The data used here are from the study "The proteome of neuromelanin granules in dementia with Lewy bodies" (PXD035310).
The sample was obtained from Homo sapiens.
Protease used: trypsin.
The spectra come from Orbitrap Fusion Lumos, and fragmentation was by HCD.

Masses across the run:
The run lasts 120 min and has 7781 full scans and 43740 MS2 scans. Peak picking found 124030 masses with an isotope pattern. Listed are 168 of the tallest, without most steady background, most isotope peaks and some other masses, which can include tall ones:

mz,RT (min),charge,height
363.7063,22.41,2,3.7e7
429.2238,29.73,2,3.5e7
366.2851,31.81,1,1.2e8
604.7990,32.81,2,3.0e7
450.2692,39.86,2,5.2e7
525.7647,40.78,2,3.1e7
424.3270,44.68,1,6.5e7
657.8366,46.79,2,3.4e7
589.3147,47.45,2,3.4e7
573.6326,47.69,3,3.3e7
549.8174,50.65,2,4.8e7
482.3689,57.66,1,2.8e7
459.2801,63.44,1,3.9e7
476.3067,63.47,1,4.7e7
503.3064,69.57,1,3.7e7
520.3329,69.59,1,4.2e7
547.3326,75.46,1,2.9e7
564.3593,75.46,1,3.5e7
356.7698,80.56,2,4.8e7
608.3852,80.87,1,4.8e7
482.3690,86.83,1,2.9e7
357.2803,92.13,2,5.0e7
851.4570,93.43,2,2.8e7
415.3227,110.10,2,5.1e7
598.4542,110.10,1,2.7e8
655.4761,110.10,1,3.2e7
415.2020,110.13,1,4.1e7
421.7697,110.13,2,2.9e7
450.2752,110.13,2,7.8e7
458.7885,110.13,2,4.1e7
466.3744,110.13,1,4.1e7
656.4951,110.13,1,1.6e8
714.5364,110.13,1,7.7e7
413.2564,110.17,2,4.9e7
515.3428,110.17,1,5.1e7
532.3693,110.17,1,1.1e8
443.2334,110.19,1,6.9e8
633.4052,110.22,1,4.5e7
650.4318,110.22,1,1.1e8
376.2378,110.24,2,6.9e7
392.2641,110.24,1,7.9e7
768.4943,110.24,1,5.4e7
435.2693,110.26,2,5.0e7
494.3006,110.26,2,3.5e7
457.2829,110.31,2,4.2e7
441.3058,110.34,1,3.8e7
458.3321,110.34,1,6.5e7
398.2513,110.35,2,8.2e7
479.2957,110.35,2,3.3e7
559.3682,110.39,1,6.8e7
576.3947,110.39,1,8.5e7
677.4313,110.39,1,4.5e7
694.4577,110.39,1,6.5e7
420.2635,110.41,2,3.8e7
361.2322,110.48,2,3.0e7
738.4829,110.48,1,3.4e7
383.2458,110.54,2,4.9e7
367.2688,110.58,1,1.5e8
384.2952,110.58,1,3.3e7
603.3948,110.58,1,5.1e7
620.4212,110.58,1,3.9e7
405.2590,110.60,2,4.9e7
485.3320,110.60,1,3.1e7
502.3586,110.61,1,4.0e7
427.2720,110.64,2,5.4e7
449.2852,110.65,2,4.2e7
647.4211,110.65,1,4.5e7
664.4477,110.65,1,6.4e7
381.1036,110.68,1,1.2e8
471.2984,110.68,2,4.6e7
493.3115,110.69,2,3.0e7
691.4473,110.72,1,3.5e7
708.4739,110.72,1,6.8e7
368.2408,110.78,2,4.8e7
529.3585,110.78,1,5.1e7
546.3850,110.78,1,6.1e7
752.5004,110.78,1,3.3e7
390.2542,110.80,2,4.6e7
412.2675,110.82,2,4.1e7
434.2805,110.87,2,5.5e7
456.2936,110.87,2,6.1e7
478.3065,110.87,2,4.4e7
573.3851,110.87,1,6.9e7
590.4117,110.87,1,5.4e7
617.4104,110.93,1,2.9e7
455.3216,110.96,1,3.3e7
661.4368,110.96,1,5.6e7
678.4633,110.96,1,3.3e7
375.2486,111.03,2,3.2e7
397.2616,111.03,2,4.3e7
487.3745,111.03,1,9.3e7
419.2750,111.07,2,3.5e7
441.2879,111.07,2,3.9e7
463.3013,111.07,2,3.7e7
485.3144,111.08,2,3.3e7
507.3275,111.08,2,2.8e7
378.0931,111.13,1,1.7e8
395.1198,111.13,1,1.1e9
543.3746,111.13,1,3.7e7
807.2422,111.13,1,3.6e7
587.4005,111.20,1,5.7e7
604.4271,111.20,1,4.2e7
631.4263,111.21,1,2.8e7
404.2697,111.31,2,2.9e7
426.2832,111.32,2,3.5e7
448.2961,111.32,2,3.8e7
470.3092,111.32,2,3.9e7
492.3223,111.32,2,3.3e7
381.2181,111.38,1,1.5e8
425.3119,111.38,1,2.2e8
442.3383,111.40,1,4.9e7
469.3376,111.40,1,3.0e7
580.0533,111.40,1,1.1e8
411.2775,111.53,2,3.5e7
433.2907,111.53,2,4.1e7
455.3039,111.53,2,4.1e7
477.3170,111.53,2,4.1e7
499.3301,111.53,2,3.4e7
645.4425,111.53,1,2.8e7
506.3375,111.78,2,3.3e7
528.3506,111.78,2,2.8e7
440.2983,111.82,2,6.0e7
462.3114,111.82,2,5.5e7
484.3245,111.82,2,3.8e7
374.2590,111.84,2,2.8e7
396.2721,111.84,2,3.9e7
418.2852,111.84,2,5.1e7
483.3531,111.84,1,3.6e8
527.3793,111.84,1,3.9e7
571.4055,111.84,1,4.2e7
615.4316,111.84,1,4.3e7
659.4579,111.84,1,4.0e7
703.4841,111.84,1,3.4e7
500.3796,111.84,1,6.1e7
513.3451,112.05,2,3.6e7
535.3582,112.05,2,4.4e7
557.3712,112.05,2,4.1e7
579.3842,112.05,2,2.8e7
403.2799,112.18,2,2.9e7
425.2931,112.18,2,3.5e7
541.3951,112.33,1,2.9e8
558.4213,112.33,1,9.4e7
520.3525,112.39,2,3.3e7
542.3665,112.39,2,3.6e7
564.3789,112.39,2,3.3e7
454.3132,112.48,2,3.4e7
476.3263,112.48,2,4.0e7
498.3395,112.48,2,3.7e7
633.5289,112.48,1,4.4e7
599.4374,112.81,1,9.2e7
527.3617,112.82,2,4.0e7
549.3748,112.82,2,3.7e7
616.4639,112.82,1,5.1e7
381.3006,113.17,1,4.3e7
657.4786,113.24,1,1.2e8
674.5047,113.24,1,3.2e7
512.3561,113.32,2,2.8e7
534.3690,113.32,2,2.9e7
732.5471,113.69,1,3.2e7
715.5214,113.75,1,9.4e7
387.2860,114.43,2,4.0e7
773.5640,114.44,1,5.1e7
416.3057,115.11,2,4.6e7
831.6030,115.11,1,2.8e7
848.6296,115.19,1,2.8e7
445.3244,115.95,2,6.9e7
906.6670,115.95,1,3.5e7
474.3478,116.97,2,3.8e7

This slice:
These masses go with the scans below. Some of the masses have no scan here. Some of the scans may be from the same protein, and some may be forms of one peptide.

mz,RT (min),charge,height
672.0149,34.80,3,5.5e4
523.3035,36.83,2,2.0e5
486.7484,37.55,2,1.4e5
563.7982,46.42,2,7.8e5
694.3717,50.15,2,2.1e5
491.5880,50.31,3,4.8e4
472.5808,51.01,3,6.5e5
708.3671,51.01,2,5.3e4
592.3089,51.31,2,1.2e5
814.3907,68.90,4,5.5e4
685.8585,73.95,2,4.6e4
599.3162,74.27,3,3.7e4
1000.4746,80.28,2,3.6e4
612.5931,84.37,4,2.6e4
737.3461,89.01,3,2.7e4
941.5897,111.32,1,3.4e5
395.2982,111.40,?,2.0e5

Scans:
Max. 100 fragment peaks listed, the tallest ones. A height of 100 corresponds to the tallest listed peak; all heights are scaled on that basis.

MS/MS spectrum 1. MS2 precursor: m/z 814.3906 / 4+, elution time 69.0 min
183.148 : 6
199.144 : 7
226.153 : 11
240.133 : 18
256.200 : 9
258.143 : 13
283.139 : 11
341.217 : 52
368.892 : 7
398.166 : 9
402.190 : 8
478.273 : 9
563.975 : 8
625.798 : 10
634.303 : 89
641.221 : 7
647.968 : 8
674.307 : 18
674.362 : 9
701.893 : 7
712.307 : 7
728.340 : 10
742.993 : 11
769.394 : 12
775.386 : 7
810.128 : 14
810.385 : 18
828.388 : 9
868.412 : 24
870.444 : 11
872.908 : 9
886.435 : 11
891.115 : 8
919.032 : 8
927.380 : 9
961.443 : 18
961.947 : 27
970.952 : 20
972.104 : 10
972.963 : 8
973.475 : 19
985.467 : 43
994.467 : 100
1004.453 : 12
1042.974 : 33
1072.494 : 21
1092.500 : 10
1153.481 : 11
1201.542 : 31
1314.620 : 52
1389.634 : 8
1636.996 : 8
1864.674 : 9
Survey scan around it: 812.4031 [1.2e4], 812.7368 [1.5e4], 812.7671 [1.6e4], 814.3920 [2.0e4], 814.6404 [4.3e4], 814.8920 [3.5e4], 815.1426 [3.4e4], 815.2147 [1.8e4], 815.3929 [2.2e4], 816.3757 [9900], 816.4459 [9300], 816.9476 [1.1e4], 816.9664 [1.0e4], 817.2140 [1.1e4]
Assignment: not identified

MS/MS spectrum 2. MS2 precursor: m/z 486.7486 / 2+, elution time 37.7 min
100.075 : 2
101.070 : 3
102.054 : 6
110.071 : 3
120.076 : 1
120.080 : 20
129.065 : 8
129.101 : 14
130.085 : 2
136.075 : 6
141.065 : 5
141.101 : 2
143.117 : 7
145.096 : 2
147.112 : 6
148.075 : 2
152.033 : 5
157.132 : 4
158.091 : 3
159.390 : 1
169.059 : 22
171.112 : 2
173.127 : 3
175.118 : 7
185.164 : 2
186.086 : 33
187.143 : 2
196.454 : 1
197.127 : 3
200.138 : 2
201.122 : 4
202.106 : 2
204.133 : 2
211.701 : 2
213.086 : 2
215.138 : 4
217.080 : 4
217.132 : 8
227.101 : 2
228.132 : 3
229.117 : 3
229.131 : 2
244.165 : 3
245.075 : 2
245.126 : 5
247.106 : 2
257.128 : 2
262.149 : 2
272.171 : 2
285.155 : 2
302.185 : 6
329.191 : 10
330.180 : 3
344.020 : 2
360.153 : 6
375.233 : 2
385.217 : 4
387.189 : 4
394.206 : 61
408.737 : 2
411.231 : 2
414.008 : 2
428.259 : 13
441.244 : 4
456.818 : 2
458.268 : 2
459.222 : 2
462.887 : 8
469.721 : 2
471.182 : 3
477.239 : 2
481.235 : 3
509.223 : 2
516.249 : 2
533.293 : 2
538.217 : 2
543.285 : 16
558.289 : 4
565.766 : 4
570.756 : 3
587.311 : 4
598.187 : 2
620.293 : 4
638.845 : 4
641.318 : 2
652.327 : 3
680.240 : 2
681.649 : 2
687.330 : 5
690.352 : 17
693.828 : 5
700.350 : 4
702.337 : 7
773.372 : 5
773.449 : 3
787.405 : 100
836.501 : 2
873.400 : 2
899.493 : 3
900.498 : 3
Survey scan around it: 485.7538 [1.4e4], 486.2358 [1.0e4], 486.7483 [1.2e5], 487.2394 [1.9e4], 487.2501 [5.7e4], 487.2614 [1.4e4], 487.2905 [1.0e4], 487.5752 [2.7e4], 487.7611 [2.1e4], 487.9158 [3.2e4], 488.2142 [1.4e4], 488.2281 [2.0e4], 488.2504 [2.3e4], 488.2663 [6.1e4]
Assignment: GQPFDVGPR (99%)
Protein: Mitogen-activated protein kinase 3 (MAPK3, P27361)
Explained peaks: 101.070 [immonium Q]; 120.080 [immonium F]; 158.091 [a2]; 169.059 [b2-NH3]; 175.118 [y1]; 186.086 [b2]; 217.132 [internal-PF-CO]; 245.126 [internal-PF]; 272.171 [y2]; 329.191 [y3]; 360.153 [internal-PFD]; 394.206 [y7²⁺]; 411.231 [y4-NH3]; 428.259 [y4]; 459.222 [internal-PFDV]; 543.285 [y5]; 690.352 [y6]; 787.405 [y7]

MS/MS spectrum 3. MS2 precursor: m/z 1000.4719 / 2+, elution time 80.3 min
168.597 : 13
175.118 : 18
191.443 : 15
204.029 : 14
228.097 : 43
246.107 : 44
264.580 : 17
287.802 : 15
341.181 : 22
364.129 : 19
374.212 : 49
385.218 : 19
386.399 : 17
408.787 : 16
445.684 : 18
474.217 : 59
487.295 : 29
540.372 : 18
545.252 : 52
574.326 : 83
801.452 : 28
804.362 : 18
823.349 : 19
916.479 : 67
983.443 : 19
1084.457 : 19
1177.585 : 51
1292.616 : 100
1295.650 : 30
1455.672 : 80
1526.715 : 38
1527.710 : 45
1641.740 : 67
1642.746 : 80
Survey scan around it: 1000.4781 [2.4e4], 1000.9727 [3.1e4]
Assignment: (cam)-TSIDAYDNFDNISLAQR (75%)
Protein: Clathrin heavy chain 1 (CLTC, Q00610), if the peptide is right
Explained peaks: 175.118 [y1]; 228.097 [b2-H2O]; 246.107 [b2]; 341.181 [b3-H2O]; 374.212 [y3]; 474.217 [b4]; 487.295 [y4]; 545.252 [b5]; 574.326 [y5]; 801.452 [y7]; 823.349 [b7]; 916.479 [y8]; 1084.457 [b9]; 1177.585 [y10]; 1292.616 [y11]; 1455.672 [y12]; 1526.715 [y13]; 1527.710 [y13+i]; 1641.740 [y14]; 1642.746 [y14+i]

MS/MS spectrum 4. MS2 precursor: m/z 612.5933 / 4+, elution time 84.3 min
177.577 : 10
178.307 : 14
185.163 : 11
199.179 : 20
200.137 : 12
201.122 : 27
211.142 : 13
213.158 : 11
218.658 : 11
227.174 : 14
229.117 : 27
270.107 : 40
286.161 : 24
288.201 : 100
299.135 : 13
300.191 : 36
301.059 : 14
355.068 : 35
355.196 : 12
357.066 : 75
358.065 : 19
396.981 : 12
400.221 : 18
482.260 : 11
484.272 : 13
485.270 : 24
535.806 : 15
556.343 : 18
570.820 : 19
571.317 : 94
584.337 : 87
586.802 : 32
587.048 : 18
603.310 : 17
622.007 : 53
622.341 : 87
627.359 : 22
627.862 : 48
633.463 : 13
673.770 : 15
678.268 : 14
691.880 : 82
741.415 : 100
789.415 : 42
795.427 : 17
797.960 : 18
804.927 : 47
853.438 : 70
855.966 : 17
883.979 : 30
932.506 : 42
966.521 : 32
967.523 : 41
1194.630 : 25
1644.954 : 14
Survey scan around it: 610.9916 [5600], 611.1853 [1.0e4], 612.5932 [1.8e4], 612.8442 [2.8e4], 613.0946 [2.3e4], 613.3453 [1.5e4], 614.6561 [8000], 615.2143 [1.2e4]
Assignment: AKD(cam)IVPGDIVEIAVGDKVPADIR (45%) / (cam)-AKDIVPGDIVEIAVGDKVPADIR (15%) / AK(cam)DIVPGDIVEIAVGDKVPADIR (15%)
Protein: Sarcoplasmic/endoplasmic reticulum calcium ATPase 2 (ATP2A2, P16615), if the peptide is right
Explained peaks (top candidate): 185.163 [internal-IV-CO]; 200.137 [b2]; 201.122 [internal-DI-CO]; 213.158 [internal-IV]; 229.117 [internal-DI]; 270.107 [internal-PGD]; 286.161 [y5²⁺]; 288.201 [y2]; 482.260 [internal-D(cam)IVP]; 485.270 [b4]; 556.343 [a5]; 570.820 [y11²⁺]; 571.317 [y5]; 584.337 [b5]; 622.007 [y18³⁺]; 622.341 [y18³⁺+i]; 627.359 [y12²⁺]; 691.880 [y13²⁺]; 741.415 [y14²⁺]; 797.960 [y15²⁺]; 853.438 [b8]; 883.979 [y17²⁺]; 932.506 [y18²⁺]; 966.521 [b9]; 1194.630 [b11]

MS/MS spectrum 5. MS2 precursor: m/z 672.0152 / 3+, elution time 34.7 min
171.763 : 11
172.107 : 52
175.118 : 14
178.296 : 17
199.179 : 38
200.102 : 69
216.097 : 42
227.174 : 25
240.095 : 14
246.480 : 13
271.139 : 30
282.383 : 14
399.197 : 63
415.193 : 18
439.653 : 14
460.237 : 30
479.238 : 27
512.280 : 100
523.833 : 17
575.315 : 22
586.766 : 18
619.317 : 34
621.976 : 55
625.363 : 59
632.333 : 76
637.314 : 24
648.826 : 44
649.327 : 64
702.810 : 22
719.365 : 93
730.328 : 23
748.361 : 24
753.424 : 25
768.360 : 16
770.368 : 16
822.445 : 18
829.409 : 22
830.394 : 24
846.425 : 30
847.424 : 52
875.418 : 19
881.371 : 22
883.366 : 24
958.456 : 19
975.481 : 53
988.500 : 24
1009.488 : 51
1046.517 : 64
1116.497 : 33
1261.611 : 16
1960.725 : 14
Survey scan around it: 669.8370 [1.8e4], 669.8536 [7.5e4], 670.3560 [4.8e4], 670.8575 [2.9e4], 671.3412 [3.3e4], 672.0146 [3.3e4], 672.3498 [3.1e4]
Assignment: (cam)-AAAQLLQSQAQQSGAQQTK (70%)
Protein: Septin-11 (SEPTIN11, Q9NVA2), if the peptide is right
Explained peaks: 172.107 [a2]; 199.179 [internal-LL-CO]; 200.102 [b2]; 216.097 [internal-QS]; 227.174 [internal-LL]; 271.139 [b3]; 399.197 [b4]; 415.193 [internal-QSQA]; 479.238 [y9-H2O²⁺]; 512.280 [b5]; 575.315 [y5]; 625.363 [b6]; 632.333 [y6]; 719.365 [y7]; 753.424 [b7]; 822.445 [b8-H2O]; 829.409 [y8-H2O]; 830.394 [y8-NH3]; 847.424 [y8]; 958.456 [y9-NH3]; 975.481 [y9]; 1046.517 [y10]; 1261.611 [y12]

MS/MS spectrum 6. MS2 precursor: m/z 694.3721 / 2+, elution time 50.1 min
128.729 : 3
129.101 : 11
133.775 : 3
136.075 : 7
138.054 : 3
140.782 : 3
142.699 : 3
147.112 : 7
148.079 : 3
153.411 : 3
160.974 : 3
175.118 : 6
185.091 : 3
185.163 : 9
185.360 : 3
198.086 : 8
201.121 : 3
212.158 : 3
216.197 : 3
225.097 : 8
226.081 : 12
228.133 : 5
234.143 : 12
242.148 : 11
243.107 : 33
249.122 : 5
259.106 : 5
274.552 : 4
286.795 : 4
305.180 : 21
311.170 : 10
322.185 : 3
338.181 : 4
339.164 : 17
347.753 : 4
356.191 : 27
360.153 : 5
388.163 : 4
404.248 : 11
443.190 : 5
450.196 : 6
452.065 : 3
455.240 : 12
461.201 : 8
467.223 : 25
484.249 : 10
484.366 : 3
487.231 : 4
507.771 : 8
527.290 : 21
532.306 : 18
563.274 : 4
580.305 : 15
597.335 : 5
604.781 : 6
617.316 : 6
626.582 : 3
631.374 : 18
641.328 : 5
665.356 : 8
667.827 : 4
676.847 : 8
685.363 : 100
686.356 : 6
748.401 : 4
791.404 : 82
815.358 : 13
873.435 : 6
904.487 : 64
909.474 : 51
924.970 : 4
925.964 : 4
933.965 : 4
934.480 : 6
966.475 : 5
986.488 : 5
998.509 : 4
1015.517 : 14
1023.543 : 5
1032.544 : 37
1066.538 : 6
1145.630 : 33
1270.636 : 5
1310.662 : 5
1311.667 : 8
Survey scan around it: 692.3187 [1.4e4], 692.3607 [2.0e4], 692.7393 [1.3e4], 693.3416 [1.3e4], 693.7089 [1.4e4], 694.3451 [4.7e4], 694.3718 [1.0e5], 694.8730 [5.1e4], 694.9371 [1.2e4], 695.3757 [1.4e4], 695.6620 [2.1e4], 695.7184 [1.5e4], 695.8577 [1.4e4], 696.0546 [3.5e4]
Assignment: QNLQLC(cam)VQVASK (50%) / QNLQIC(cam)VQVASK (50%)
Protein: Clathrin heavy chain 1 (CLTC, Q00610) (or a close relative)
Explained peaks (top candidate): 129.101 [y1-H2O]; 147.112 [y1]; 225.097 [b2-H2O]; 226.081 [b2-NH3]; 228.133 [internal-NL]; 234.143 [y2]; 242.148 [internal-LQ]; 243.107 [b2]; 305.180 [y3]; 338.181 [b3-H2O]; 339.164 [b3-NH3]; 356.191 [b3]; 388.163 [internal-C(cam)VQ]; 404.248 [y4]; 467.223 [b4-NH3]; 484.249 [b4]; 487.231 [internal-C(cam)VQV]; 507.771 [y9-H2O²⁺]; 532.306 [y5]; 580.305 [b5-NH3]; 597.335 [b5]; 631.374 [y6]; 685.363 [precursor-H2O²⁺]; 791.404 [y7]; 904.487 [y8]; 966.475 [b8-H2O]; 1015.517 [y9-NH3]; 1032.544 [y9]; 1066.538 [b9-NH3]; 1145.630 [y10]

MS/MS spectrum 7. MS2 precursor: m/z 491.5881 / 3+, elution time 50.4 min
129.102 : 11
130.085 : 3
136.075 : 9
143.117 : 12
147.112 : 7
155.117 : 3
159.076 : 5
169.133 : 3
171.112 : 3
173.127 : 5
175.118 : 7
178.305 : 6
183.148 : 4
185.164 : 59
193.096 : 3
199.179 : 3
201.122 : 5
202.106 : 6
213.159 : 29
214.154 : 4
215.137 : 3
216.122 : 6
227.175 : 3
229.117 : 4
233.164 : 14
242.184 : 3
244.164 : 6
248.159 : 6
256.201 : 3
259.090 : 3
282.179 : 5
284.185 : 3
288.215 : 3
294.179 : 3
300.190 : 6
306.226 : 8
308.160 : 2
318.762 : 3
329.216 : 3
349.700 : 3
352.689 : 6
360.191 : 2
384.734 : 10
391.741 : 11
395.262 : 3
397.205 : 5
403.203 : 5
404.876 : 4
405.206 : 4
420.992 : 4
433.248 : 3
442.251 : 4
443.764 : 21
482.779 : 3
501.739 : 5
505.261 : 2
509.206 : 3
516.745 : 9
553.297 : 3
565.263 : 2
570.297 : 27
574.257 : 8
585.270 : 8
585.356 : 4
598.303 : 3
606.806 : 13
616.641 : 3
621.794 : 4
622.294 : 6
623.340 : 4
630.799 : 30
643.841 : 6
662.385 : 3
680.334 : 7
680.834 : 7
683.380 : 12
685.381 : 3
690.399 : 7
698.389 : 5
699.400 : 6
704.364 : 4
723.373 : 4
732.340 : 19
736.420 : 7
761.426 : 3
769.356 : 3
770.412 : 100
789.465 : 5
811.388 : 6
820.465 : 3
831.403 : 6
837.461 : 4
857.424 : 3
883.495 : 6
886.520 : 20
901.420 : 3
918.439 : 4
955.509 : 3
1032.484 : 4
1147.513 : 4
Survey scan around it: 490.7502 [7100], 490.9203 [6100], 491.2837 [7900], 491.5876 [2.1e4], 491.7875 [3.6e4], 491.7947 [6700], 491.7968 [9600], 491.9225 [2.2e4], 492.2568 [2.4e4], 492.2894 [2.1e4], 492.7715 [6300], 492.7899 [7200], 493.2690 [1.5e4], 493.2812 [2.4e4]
Assignment: IVLDNSVFSEH(cam)R (55%) / IVLDNSVFSE(cam)HR (15%)
Protein: Clathrin heavy chain 1 (CLTC, Q00610) (or a close relative), if the peptide is right
Explained peaks (top candidate): 175.118 [y1]; 185.164 [a2]; 213.159 [b2]; 516.745 [y8²⁺]; 574.257 [y9²⁺]; 585.270 [y4]; 621.794 [y10-H2O²⁺]; 622.294 [y10-H2O²⁺+i]; 630.799 [y10²⁺]; 680.334 [y11²⁺]; 680.834 [y11²⁺+i]; 732.340 [y5]; 831.403 [y6]; 901.420 [y7-NH3]; 918.439 [y7]; 1032.484 [y8]; 1147.513 [y9]

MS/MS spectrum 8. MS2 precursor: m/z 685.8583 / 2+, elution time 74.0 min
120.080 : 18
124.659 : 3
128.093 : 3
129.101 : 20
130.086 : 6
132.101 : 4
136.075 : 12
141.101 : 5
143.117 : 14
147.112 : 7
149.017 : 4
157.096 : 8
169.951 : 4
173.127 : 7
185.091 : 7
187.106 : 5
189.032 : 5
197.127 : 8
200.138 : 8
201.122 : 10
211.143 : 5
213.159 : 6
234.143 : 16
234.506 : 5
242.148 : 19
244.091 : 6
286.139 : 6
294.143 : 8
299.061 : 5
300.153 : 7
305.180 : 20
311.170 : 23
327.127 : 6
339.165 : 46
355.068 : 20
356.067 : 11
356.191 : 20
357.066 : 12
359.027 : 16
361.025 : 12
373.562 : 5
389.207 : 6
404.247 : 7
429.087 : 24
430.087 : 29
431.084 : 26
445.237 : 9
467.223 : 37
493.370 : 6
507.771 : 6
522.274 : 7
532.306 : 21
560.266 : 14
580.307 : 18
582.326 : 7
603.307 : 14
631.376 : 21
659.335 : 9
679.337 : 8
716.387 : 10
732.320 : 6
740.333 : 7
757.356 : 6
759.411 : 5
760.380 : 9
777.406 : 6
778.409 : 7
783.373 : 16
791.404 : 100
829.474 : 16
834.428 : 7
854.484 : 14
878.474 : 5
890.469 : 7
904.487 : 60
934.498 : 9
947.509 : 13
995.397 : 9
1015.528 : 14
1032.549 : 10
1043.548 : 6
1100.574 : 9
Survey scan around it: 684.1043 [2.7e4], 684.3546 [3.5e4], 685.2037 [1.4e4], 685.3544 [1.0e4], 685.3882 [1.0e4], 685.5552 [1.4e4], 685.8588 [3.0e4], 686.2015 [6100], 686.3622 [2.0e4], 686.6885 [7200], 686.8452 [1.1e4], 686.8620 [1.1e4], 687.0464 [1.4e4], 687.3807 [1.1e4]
Assignment: (pyro)-QNLQLC(cam)VQVASK (50%) / (pyro)-QNLQIC(cam)VQVASK (50%)
Protein: Clathrin heavy chain 1 (CLTC, Q00610) (or a close relative)
Explained peaks (top candidate): 129.101 [y1-H2O]; 130.086 [y1-NH3]; 147.112 [y1]; 234.143 [y2]; 305.180 [y3]; 311.170 [a3]; 339.165 [b3]; 356.191 [internal-NLQ]; 404.247 [y4]; 467.223 [b4]; 507.771 [y9-H2O²⁺]; 532.306 [y5]; 580.307 [b5]; 631.376 [y6]; 740.333 [b6]; 791.404 [y7]; 904.487 [y8]; 1015.528 [y9-NH3]; 1032.549 [y9]

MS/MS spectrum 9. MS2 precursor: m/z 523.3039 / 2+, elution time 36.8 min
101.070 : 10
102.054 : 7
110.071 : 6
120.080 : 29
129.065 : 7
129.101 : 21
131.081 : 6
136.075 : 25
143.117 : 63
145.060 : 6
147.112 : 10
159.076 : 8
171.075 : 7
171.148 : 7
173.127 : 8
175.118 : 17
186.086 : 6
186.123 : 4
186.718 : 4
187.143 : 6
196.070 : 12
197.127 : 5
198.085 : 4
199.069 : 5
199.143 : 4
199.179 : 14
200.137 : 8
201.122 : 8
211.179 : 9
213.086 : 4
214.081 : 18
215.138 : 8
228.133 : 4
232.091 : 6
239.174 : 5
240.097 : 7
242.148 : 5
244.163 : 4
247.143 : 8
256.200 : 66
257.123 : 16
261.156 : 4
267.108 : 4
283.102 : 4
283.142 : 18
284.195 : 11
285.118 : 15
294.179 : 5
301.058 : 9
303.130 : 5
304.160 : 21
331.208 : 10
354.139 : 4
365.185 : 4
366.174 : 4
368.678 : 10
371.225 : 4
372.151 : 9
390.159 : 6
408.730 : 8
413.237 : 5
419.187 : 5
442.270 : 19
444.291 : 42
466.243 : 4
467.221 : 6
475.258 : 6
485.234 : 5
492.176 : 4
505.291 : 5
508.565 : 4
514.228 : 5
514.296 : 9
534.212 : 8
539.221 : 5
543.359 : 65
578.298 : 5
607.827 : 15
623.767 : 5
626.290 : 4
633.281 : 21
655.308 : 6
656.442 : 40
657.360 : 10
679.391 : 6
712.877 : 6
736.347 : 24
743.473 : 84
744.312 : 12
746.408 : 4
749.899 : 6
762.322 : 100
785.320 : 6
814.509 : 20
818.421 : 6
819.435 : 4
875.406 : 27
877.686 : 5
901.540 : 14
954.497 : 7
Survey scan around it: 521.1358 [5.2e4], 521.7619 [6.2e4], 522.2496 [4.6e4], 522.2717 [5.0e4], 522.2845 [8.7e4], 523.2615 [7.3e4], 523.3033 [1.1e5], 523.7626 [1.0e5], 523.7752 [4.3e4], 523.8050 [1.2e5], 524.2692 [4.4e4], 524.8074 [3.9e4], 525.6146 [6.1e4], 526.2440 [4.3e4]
Assignment: GSSASLVLK(fo)R (90%)
Protein: Solute carrier family 25 member 3 (SLC25A3, Q00325)
Explained peaks: 145.060 [b2]; 175.118 [y1]; 214.081 [b3-H2O]; 232.091 [b3]; 285.118 [b4-H2O]; 303.130 [b4]; 331.208 [y2]; 371.225 [internal-ASLV]; 372.151 [b5-H2O]; 390.159 [b5]; 442.270 [y8-H2O²⁺]; 444.291 [y3]; 485.234 [b6-H2O]; 514.296 [precursor-H2O²⁺]; 543.359 [y4]; 656.442 [y5]; 743.473 [y6]; 814.509 [y7]; 901.540 [y8]

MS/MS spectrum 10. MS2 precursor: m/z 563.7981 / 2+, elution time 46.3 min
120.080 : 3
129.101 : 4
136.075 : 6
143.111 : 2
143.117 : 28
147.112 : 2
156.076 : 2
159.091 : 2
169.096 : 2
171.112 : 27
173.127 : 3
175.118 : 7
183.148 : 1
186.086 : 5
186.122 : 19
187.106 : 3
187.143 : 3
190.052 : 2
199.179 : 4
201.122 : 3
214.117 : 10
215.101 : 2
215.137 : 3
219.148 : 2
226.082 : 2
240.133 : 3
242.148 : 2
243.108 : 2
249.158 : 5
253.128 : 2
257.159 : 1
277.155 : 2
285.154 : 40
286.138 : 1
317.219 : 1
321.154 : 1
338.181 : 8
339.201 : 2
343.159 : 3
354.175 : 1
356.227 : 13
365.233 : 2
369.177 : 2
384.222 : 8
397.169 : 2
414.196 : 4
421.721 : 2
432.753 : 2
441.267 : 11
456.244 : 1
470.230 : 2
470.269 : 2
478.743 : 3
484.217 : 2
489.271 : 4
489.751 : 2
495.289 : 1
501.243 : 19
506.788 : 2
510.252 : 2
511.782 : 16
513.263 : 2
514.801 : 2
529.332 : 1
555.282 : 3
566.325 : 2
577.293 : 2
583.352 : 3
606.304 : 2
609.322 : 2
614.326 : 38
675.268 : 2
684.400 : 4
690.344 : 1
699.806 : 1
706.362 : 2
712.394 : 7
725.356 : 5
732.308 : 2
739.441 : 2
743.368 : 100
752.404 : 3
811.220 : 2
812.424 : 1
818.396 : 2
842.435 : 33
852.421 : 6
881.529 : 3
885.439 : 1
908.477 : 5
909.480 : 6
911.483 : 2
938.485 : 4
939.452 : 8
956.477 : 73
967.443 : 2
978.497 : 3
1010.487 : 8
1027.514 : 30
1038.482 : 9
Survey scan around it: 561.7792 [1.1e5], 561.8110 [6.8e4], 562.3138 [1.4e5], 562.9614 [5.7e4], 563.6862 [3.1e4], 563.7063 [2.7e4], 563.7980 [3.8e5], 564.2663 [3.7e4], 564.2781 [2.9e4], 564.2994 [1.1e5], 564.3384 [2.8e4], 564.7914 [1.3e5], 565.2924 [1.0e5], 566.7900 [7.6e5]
Assignment: VANVELYYR (99%)
Protein: Clathrin heavy chain 1 (CLTC, Q00610)
Explained peaks: 136.075 [immonium Y]; 143.117 [a2]; 171.112 [b2]; 175.118 [y1]; 186.086 [internal-AN]; 186.122 [internal-NV-CO]; 214.117 [internal-NV]; 249.158 [internal-LY-CO]; 257.159 [a3]; 277.155 [internal-LY]; 285.154 [b3]; 321.154 [y2-NH3]; 338.181 [y2]; 343.159 [internal-NVE]; 356.227 [a4]; 384.222 [b4]; 414.196 [internal-ANVE]; 421.721 [y6²⁺]; 456.244 [internal-NVEL]; 470.230 [y7-NH3²⁺]; 478.743 [y7²⁺]; 484.217 [y3-NH3]; 501.243 [y3]; 513.263 [b5]; 555.282 [precursor-NH3²⁺]; 609.322 [b6-NH3]; 614.326 [y4]; 725.356 [y5-H2O]; 743.368 [y5]; 842.435 [y6]; 939.452 [y7-NH3]; 956.477 [y7]; 1010.487 [y8-NH3]; 1027.514 [y8]

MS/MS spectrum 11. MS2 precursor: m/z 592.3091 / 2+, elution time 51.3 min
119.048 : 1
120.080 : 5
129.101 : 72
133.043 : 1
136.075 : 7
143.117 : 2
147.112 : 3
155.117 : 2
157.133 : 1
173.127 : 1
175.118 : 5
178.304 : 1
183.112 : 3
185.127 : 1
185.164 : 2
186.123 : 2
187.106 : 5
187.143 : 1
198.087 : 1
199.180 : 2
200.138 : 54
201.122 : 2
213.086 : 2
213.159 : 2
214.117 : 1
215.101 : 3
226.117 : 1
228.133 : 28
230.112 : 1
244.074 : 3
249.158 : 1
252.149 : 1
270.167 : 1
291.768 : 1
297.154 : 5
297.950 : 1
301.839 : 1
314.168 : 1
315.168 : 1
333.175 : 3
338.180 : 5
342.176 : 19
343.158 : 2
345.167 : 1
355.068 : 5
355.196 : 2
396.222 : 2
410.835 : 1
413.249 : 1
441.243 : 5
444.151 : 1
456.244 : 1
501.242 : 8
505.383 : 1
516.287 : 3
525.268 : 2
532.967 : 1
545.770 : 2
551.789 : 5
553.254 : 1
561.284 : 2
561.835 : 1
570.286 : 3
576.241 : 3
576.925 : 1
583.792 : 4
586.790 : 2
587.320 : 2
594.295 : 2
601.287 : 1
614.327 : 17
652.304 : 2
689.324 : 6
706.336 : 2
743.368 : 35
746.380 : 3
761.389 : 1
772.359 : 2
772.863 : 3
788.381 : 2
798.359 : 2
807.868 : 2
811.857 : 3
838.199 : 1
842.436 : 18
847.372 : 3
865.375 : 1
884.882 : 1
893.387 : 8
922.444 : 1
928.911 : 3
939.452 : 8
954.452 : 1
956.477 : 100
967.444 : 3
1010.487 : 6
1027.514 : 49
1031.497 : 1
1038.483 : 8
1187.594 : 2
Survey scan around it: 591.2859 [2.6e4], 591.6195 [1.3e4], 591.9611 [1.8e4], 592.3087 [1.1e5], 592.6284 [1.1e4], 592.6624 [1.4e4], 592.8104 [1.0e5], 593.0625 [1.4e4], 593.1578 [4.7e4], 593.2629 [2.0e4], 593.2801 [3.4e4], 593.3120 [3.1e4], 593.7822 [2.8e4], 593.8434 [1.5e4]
Against scan 10, the neutral mass is about 57.02 Da heavier. Shared peaks include that scan's y1, y2, y3, y4, y5, y6, y7 and y8. Shifted by that mass: scan 10's b2 to 228.133, b3 to 342.176, b4 to 441.243, b5 to 570.286.
Assignment: (cam)-VANVELYYR (85%)
Protein: Clathrin heavy chain 1 (CLTC, Q00610)
Explained peaks: 129.101 [a1]; 136.075 [immonium Y]; 175.118 [y1]; 186.123 [internal-NV-CO]; 200.138 [a2]; 214.117 [internal-NV]; 228.133 [b2]; 338.180 [y2]; 342.176 [b3]; 343.158 [internal-NVE]; 413.249 [a4]; 441.243 [b4]; 456.244 [internal-NVEL]; 501.242 [y3]; 553.254 [b5-NH3]; 570.286 [b5]; 583.792 [precursor-NH3²⁺]; 614.327 [y4]; 743.368 [y5]; 842.436 [y6]; 939.452 [y7-NH3]; 956.477 [y7]; 1010.487 [y8-NH3]; 1027.514 [y8]

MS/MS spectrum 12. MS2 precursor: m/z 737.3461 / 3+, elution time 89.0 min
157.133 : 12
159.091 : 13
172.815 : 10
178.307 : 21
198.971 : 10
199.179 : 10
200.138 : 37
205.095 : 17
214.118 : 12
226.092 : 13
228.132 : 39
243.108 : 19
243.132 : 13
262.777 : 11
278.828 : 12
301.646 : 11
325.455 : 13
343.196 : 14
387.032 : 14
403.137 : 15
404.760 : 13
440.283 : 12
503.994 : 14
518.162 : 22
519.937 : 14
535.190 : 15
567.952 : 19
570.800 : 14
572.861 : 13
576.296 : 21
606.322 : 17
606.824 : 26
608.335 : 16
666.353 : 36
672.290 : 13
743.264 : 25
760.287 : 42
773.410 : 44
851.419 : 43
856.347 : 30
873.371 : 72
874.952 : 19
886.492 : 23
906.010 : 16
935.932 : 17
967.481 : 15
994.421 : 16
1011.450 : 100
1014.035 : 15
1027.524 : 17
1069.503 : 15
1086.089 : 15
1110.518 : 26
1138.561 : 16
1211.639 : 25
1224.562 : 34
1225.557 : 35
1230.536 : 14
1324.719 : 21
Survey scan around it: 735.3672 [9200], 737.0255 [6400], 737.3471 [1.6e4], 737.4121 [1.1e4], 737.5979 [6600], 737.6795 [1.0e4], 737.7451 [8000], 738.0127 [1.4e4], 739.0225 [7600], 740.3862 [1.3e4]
Assignment: (cam)-GQC(cam)DLELINVC(cam)NENSLFK (70%)
Protein: Clathrin heavy chain 1 (CLTC, Q00610), if the peptide is right
Explained peaks: 243.108 [b2]; 403.137 [b3]; 440.283 [internal-LINV]; 518.162 [b4]; 608.335 [y5]; 743.264 [b6-NH3]; 760.287 [b6]; 851.419 [y7]; 856.347 [b7-NH3]; 873.371 [b7]; 994.421 [y8-NH3]; 1011.450 [y8]; 1110.518 [y9]; 1224.562 [y10]; 1225.557 [y10+i]

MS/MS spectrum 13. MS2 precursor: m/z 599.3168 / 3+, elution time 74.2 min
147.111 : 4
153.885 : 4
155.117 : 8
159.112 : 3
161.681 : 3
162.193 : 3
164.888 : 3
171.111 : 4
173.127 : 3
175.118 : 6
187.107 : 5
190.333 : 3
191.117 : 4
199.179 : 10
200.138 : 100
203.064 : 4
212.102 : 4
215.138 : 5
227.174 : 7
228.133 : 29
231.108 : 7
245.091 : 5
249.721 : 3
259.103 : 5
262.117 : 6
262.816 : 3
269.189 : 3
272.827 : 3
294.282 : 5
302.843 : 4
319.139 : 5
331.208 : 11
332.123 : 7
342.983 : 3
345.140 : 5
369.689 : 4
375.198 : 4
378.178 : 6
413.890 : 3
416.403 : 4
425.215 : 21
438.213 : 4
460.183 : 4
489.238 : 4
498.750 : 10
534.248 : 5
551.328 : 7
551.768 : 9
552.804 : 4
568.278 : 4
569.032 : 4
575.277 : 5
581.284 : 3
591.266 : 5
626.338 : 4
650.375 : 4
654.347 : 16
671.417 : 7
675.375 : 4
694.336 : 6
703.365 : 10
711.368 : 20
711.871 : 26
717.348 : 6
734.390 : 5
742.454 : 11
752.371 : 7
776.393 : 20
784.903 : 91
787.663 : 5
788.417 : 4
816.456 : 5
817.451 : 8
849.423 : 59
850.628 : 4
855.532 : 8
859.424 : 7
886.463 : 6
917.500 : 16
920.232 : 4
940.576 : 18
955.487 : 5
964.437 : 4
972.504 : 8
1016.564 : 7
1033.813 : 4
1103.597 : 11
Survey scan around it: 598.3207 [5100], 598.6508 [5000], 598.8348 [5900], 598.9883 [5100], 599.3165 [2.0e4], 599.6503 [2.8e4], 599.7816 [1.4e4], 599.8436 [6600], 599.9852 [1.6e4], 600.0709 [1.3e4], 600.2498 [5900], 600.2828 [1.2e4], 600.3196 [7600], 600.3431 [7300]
Assignment: (cam)-GIFNGFSVTLKEDGVR (65%)
Protein: Solute carrier family 25 member 3 (SLC25A3, Q00325), if the peptide is right
Explained peaks: 159.112 [internal-SV-CO]; 175.118 [y1]; 187.107 [internal-SV]; 200.138 [a2]; 215.138 [internal-TL]; 228.133 [b2]; 262.117 [internal-FN]; 319.139 [internal-FNG]; 331.208 [y3]; 375.198 [b3]; 489.238 [b4]; 575.277 [y5]; 654.347 [y12²⁺]; 703.365 [y6]; 711.368 [y13²⁺]; 711.871 [y13²⁺+i]; 776.393 [y14-NH3²⁺]; 784.903 [y14²⁺]; 816.456 [y7]; 917.500 [y8]; 1016.564 [y9]; 1103.597 [y10]

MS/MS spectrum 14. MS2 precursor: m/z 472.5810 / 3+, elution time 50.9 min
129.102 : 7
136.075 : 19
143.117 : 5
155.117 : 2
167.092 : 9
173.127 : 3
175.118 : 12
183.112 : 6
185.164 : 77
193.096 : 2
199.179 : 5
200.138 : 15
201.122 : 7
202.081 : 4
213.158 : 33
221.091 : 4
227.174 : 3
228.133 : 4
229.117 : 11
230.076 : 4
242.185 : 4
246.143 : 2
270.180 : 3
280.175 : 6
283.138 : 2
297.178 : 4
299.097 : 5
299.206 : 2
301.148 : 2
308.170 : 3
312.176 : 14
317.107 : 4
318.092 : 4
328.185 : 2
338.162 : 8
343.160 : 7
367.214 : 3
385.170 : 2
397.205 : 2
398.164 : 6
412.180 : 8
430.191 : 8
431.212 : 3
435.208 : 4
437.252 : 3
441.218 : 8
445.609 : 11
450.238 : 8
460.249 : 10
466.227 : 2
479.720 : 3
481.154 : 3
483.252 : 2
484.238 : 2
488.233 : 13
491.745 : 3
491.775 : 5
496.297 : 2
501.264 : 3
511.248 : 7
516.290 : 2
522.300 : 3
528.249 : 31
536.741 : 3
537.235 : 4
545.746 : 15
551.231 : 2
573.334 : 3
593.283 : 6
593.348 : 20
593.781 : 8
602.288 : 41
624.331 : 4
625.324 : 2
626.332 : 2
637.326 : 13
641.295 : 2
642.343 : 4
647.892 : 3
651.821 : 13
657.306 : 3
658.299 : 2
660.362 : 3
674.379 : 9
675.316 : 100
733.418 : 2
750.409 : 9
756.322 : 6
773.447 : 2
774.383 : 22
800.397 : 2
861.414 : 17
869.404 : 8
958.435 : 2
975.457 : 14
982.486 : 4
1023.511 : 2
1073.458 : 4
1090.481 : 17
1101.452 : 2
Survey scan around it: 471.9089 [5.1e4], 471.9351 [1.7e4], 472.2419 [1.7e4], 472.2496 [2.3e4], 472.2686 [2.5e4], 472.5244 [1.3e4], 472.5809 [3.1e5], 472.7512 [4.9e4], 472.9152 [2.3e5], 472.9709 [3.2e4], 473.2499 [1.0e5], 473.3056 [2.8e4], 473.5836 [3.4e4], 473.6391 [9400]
Assignment: IVLDNSVFSEHR (99%)
Protein: Clathrin heavy chain 1 (CLTC, Q00610) (or a close relative)
Explained peaks: 175.118 [y1]; 185.164 [a2]; 201.122 [internal-LD-CO]; 202.081 [internal-NS]; 213.158 [b2]; 229.117 [internal-LD]; 230.076 [internal-DN]; 283.138 [internal-NSV-H2O]; 299.097 [internal-DNS-H2O]; 301.148 [internal-NSV]; 312.176 [y2]; 317.107 [internal-DNS]; 328.185 [internal-VLD]; 338.162 [y5²⁺]; 343.160 [internal-LDN]; 430.191 [internal-LDNS]; 431.212 [y7²⁺]; 441.218 [y3]; 479.720 [y8-NH3²⁺]; 488.233 [y8²⁺]; 528.249 [y4]; 536.741 [y9-H2O²⁺]; 537.235 [y9-NH3²⁺]; 545.746 [y9²⁺]; 593.283 [y10-H2O²⁺]; 593.781 [y10-NH3²⁺]; 602.288 [y10²⁺]; 624.331 [b6-H2O]; 642.343 [b6]; 651.821 [y11²⁺]; 657.306 [y5-H2O]; 675.316 [y5]; 774.383 [y6]; 861.414 [y7]; 958.435 [y8-NH3]; 975.457 [y8]; 1073.458 [y9-NH3]; 1090.481 [y9]

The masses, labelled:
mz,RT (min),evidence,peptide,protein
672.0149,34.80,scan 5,(cam)-AAAQLLQSQAQQSGAQQTK (uncertain),"SEPTIN11, if the peptide is right"
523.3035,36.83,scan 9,GSSASLVLK(fo)R,SLC25A3
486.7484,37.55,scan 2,GQPFDVGPR,MAPK3
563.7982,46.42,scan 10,VANVELYYR,CLTC
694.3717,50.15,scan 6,QNLQLC(cam)VQVASK (I or L uncertain),CLTC (or a close relative)
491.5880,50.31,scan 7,IVLDNSVFSEH(cam)R (uncertain),"CLTC (or a close relative), if the peptide is right"
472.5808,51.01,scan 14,IVLDNSVFSEHR,CLTC (or a close relative)
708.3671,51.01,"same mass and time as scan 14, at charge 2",IVLDNSVFSEHR,CLTC (or a close relative)
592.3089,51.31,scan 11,(cam)-VANVELYYR,CLTC
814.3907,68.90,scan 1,unassigned,-
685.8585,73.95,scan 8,(pyro)-QNLQLC(cam)VQVASK (I or L uncertain),CLTC (or a close relative)
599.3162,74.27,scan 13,(cam)-GIFNGFSVTLKEDGVR (uncertain),"SLC25A3, if the peptide is right"
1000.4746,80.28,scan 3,(cam)-TSIDAYDNFDNISLAQR (uncertain),"CLTC, if the peptide is right"
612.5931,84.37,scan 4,AKD(cam)IVPGDIVEIAVGDKVPADIR (only a guess),"ATP2A2, if the peptide is right"
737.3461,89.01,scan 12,(cam)-GQC(cam)DLELINVC(cam)NENSLFK (uncertain),"CLTC, if the peptide is right"
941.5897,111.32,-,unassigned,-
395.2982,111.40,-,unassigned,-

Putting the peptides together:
- Scans 6, 8, 10, 11 and 14: 3 peptides of Clathrin heavy chain 1 (CLTC, Q00610). These scans cover residues 677-688, 1011-1022 and 1398-1406 of its 1675 residues. 2 of the peptides could also come from a close relative. Scans 3, 7 and 12 may belong here too.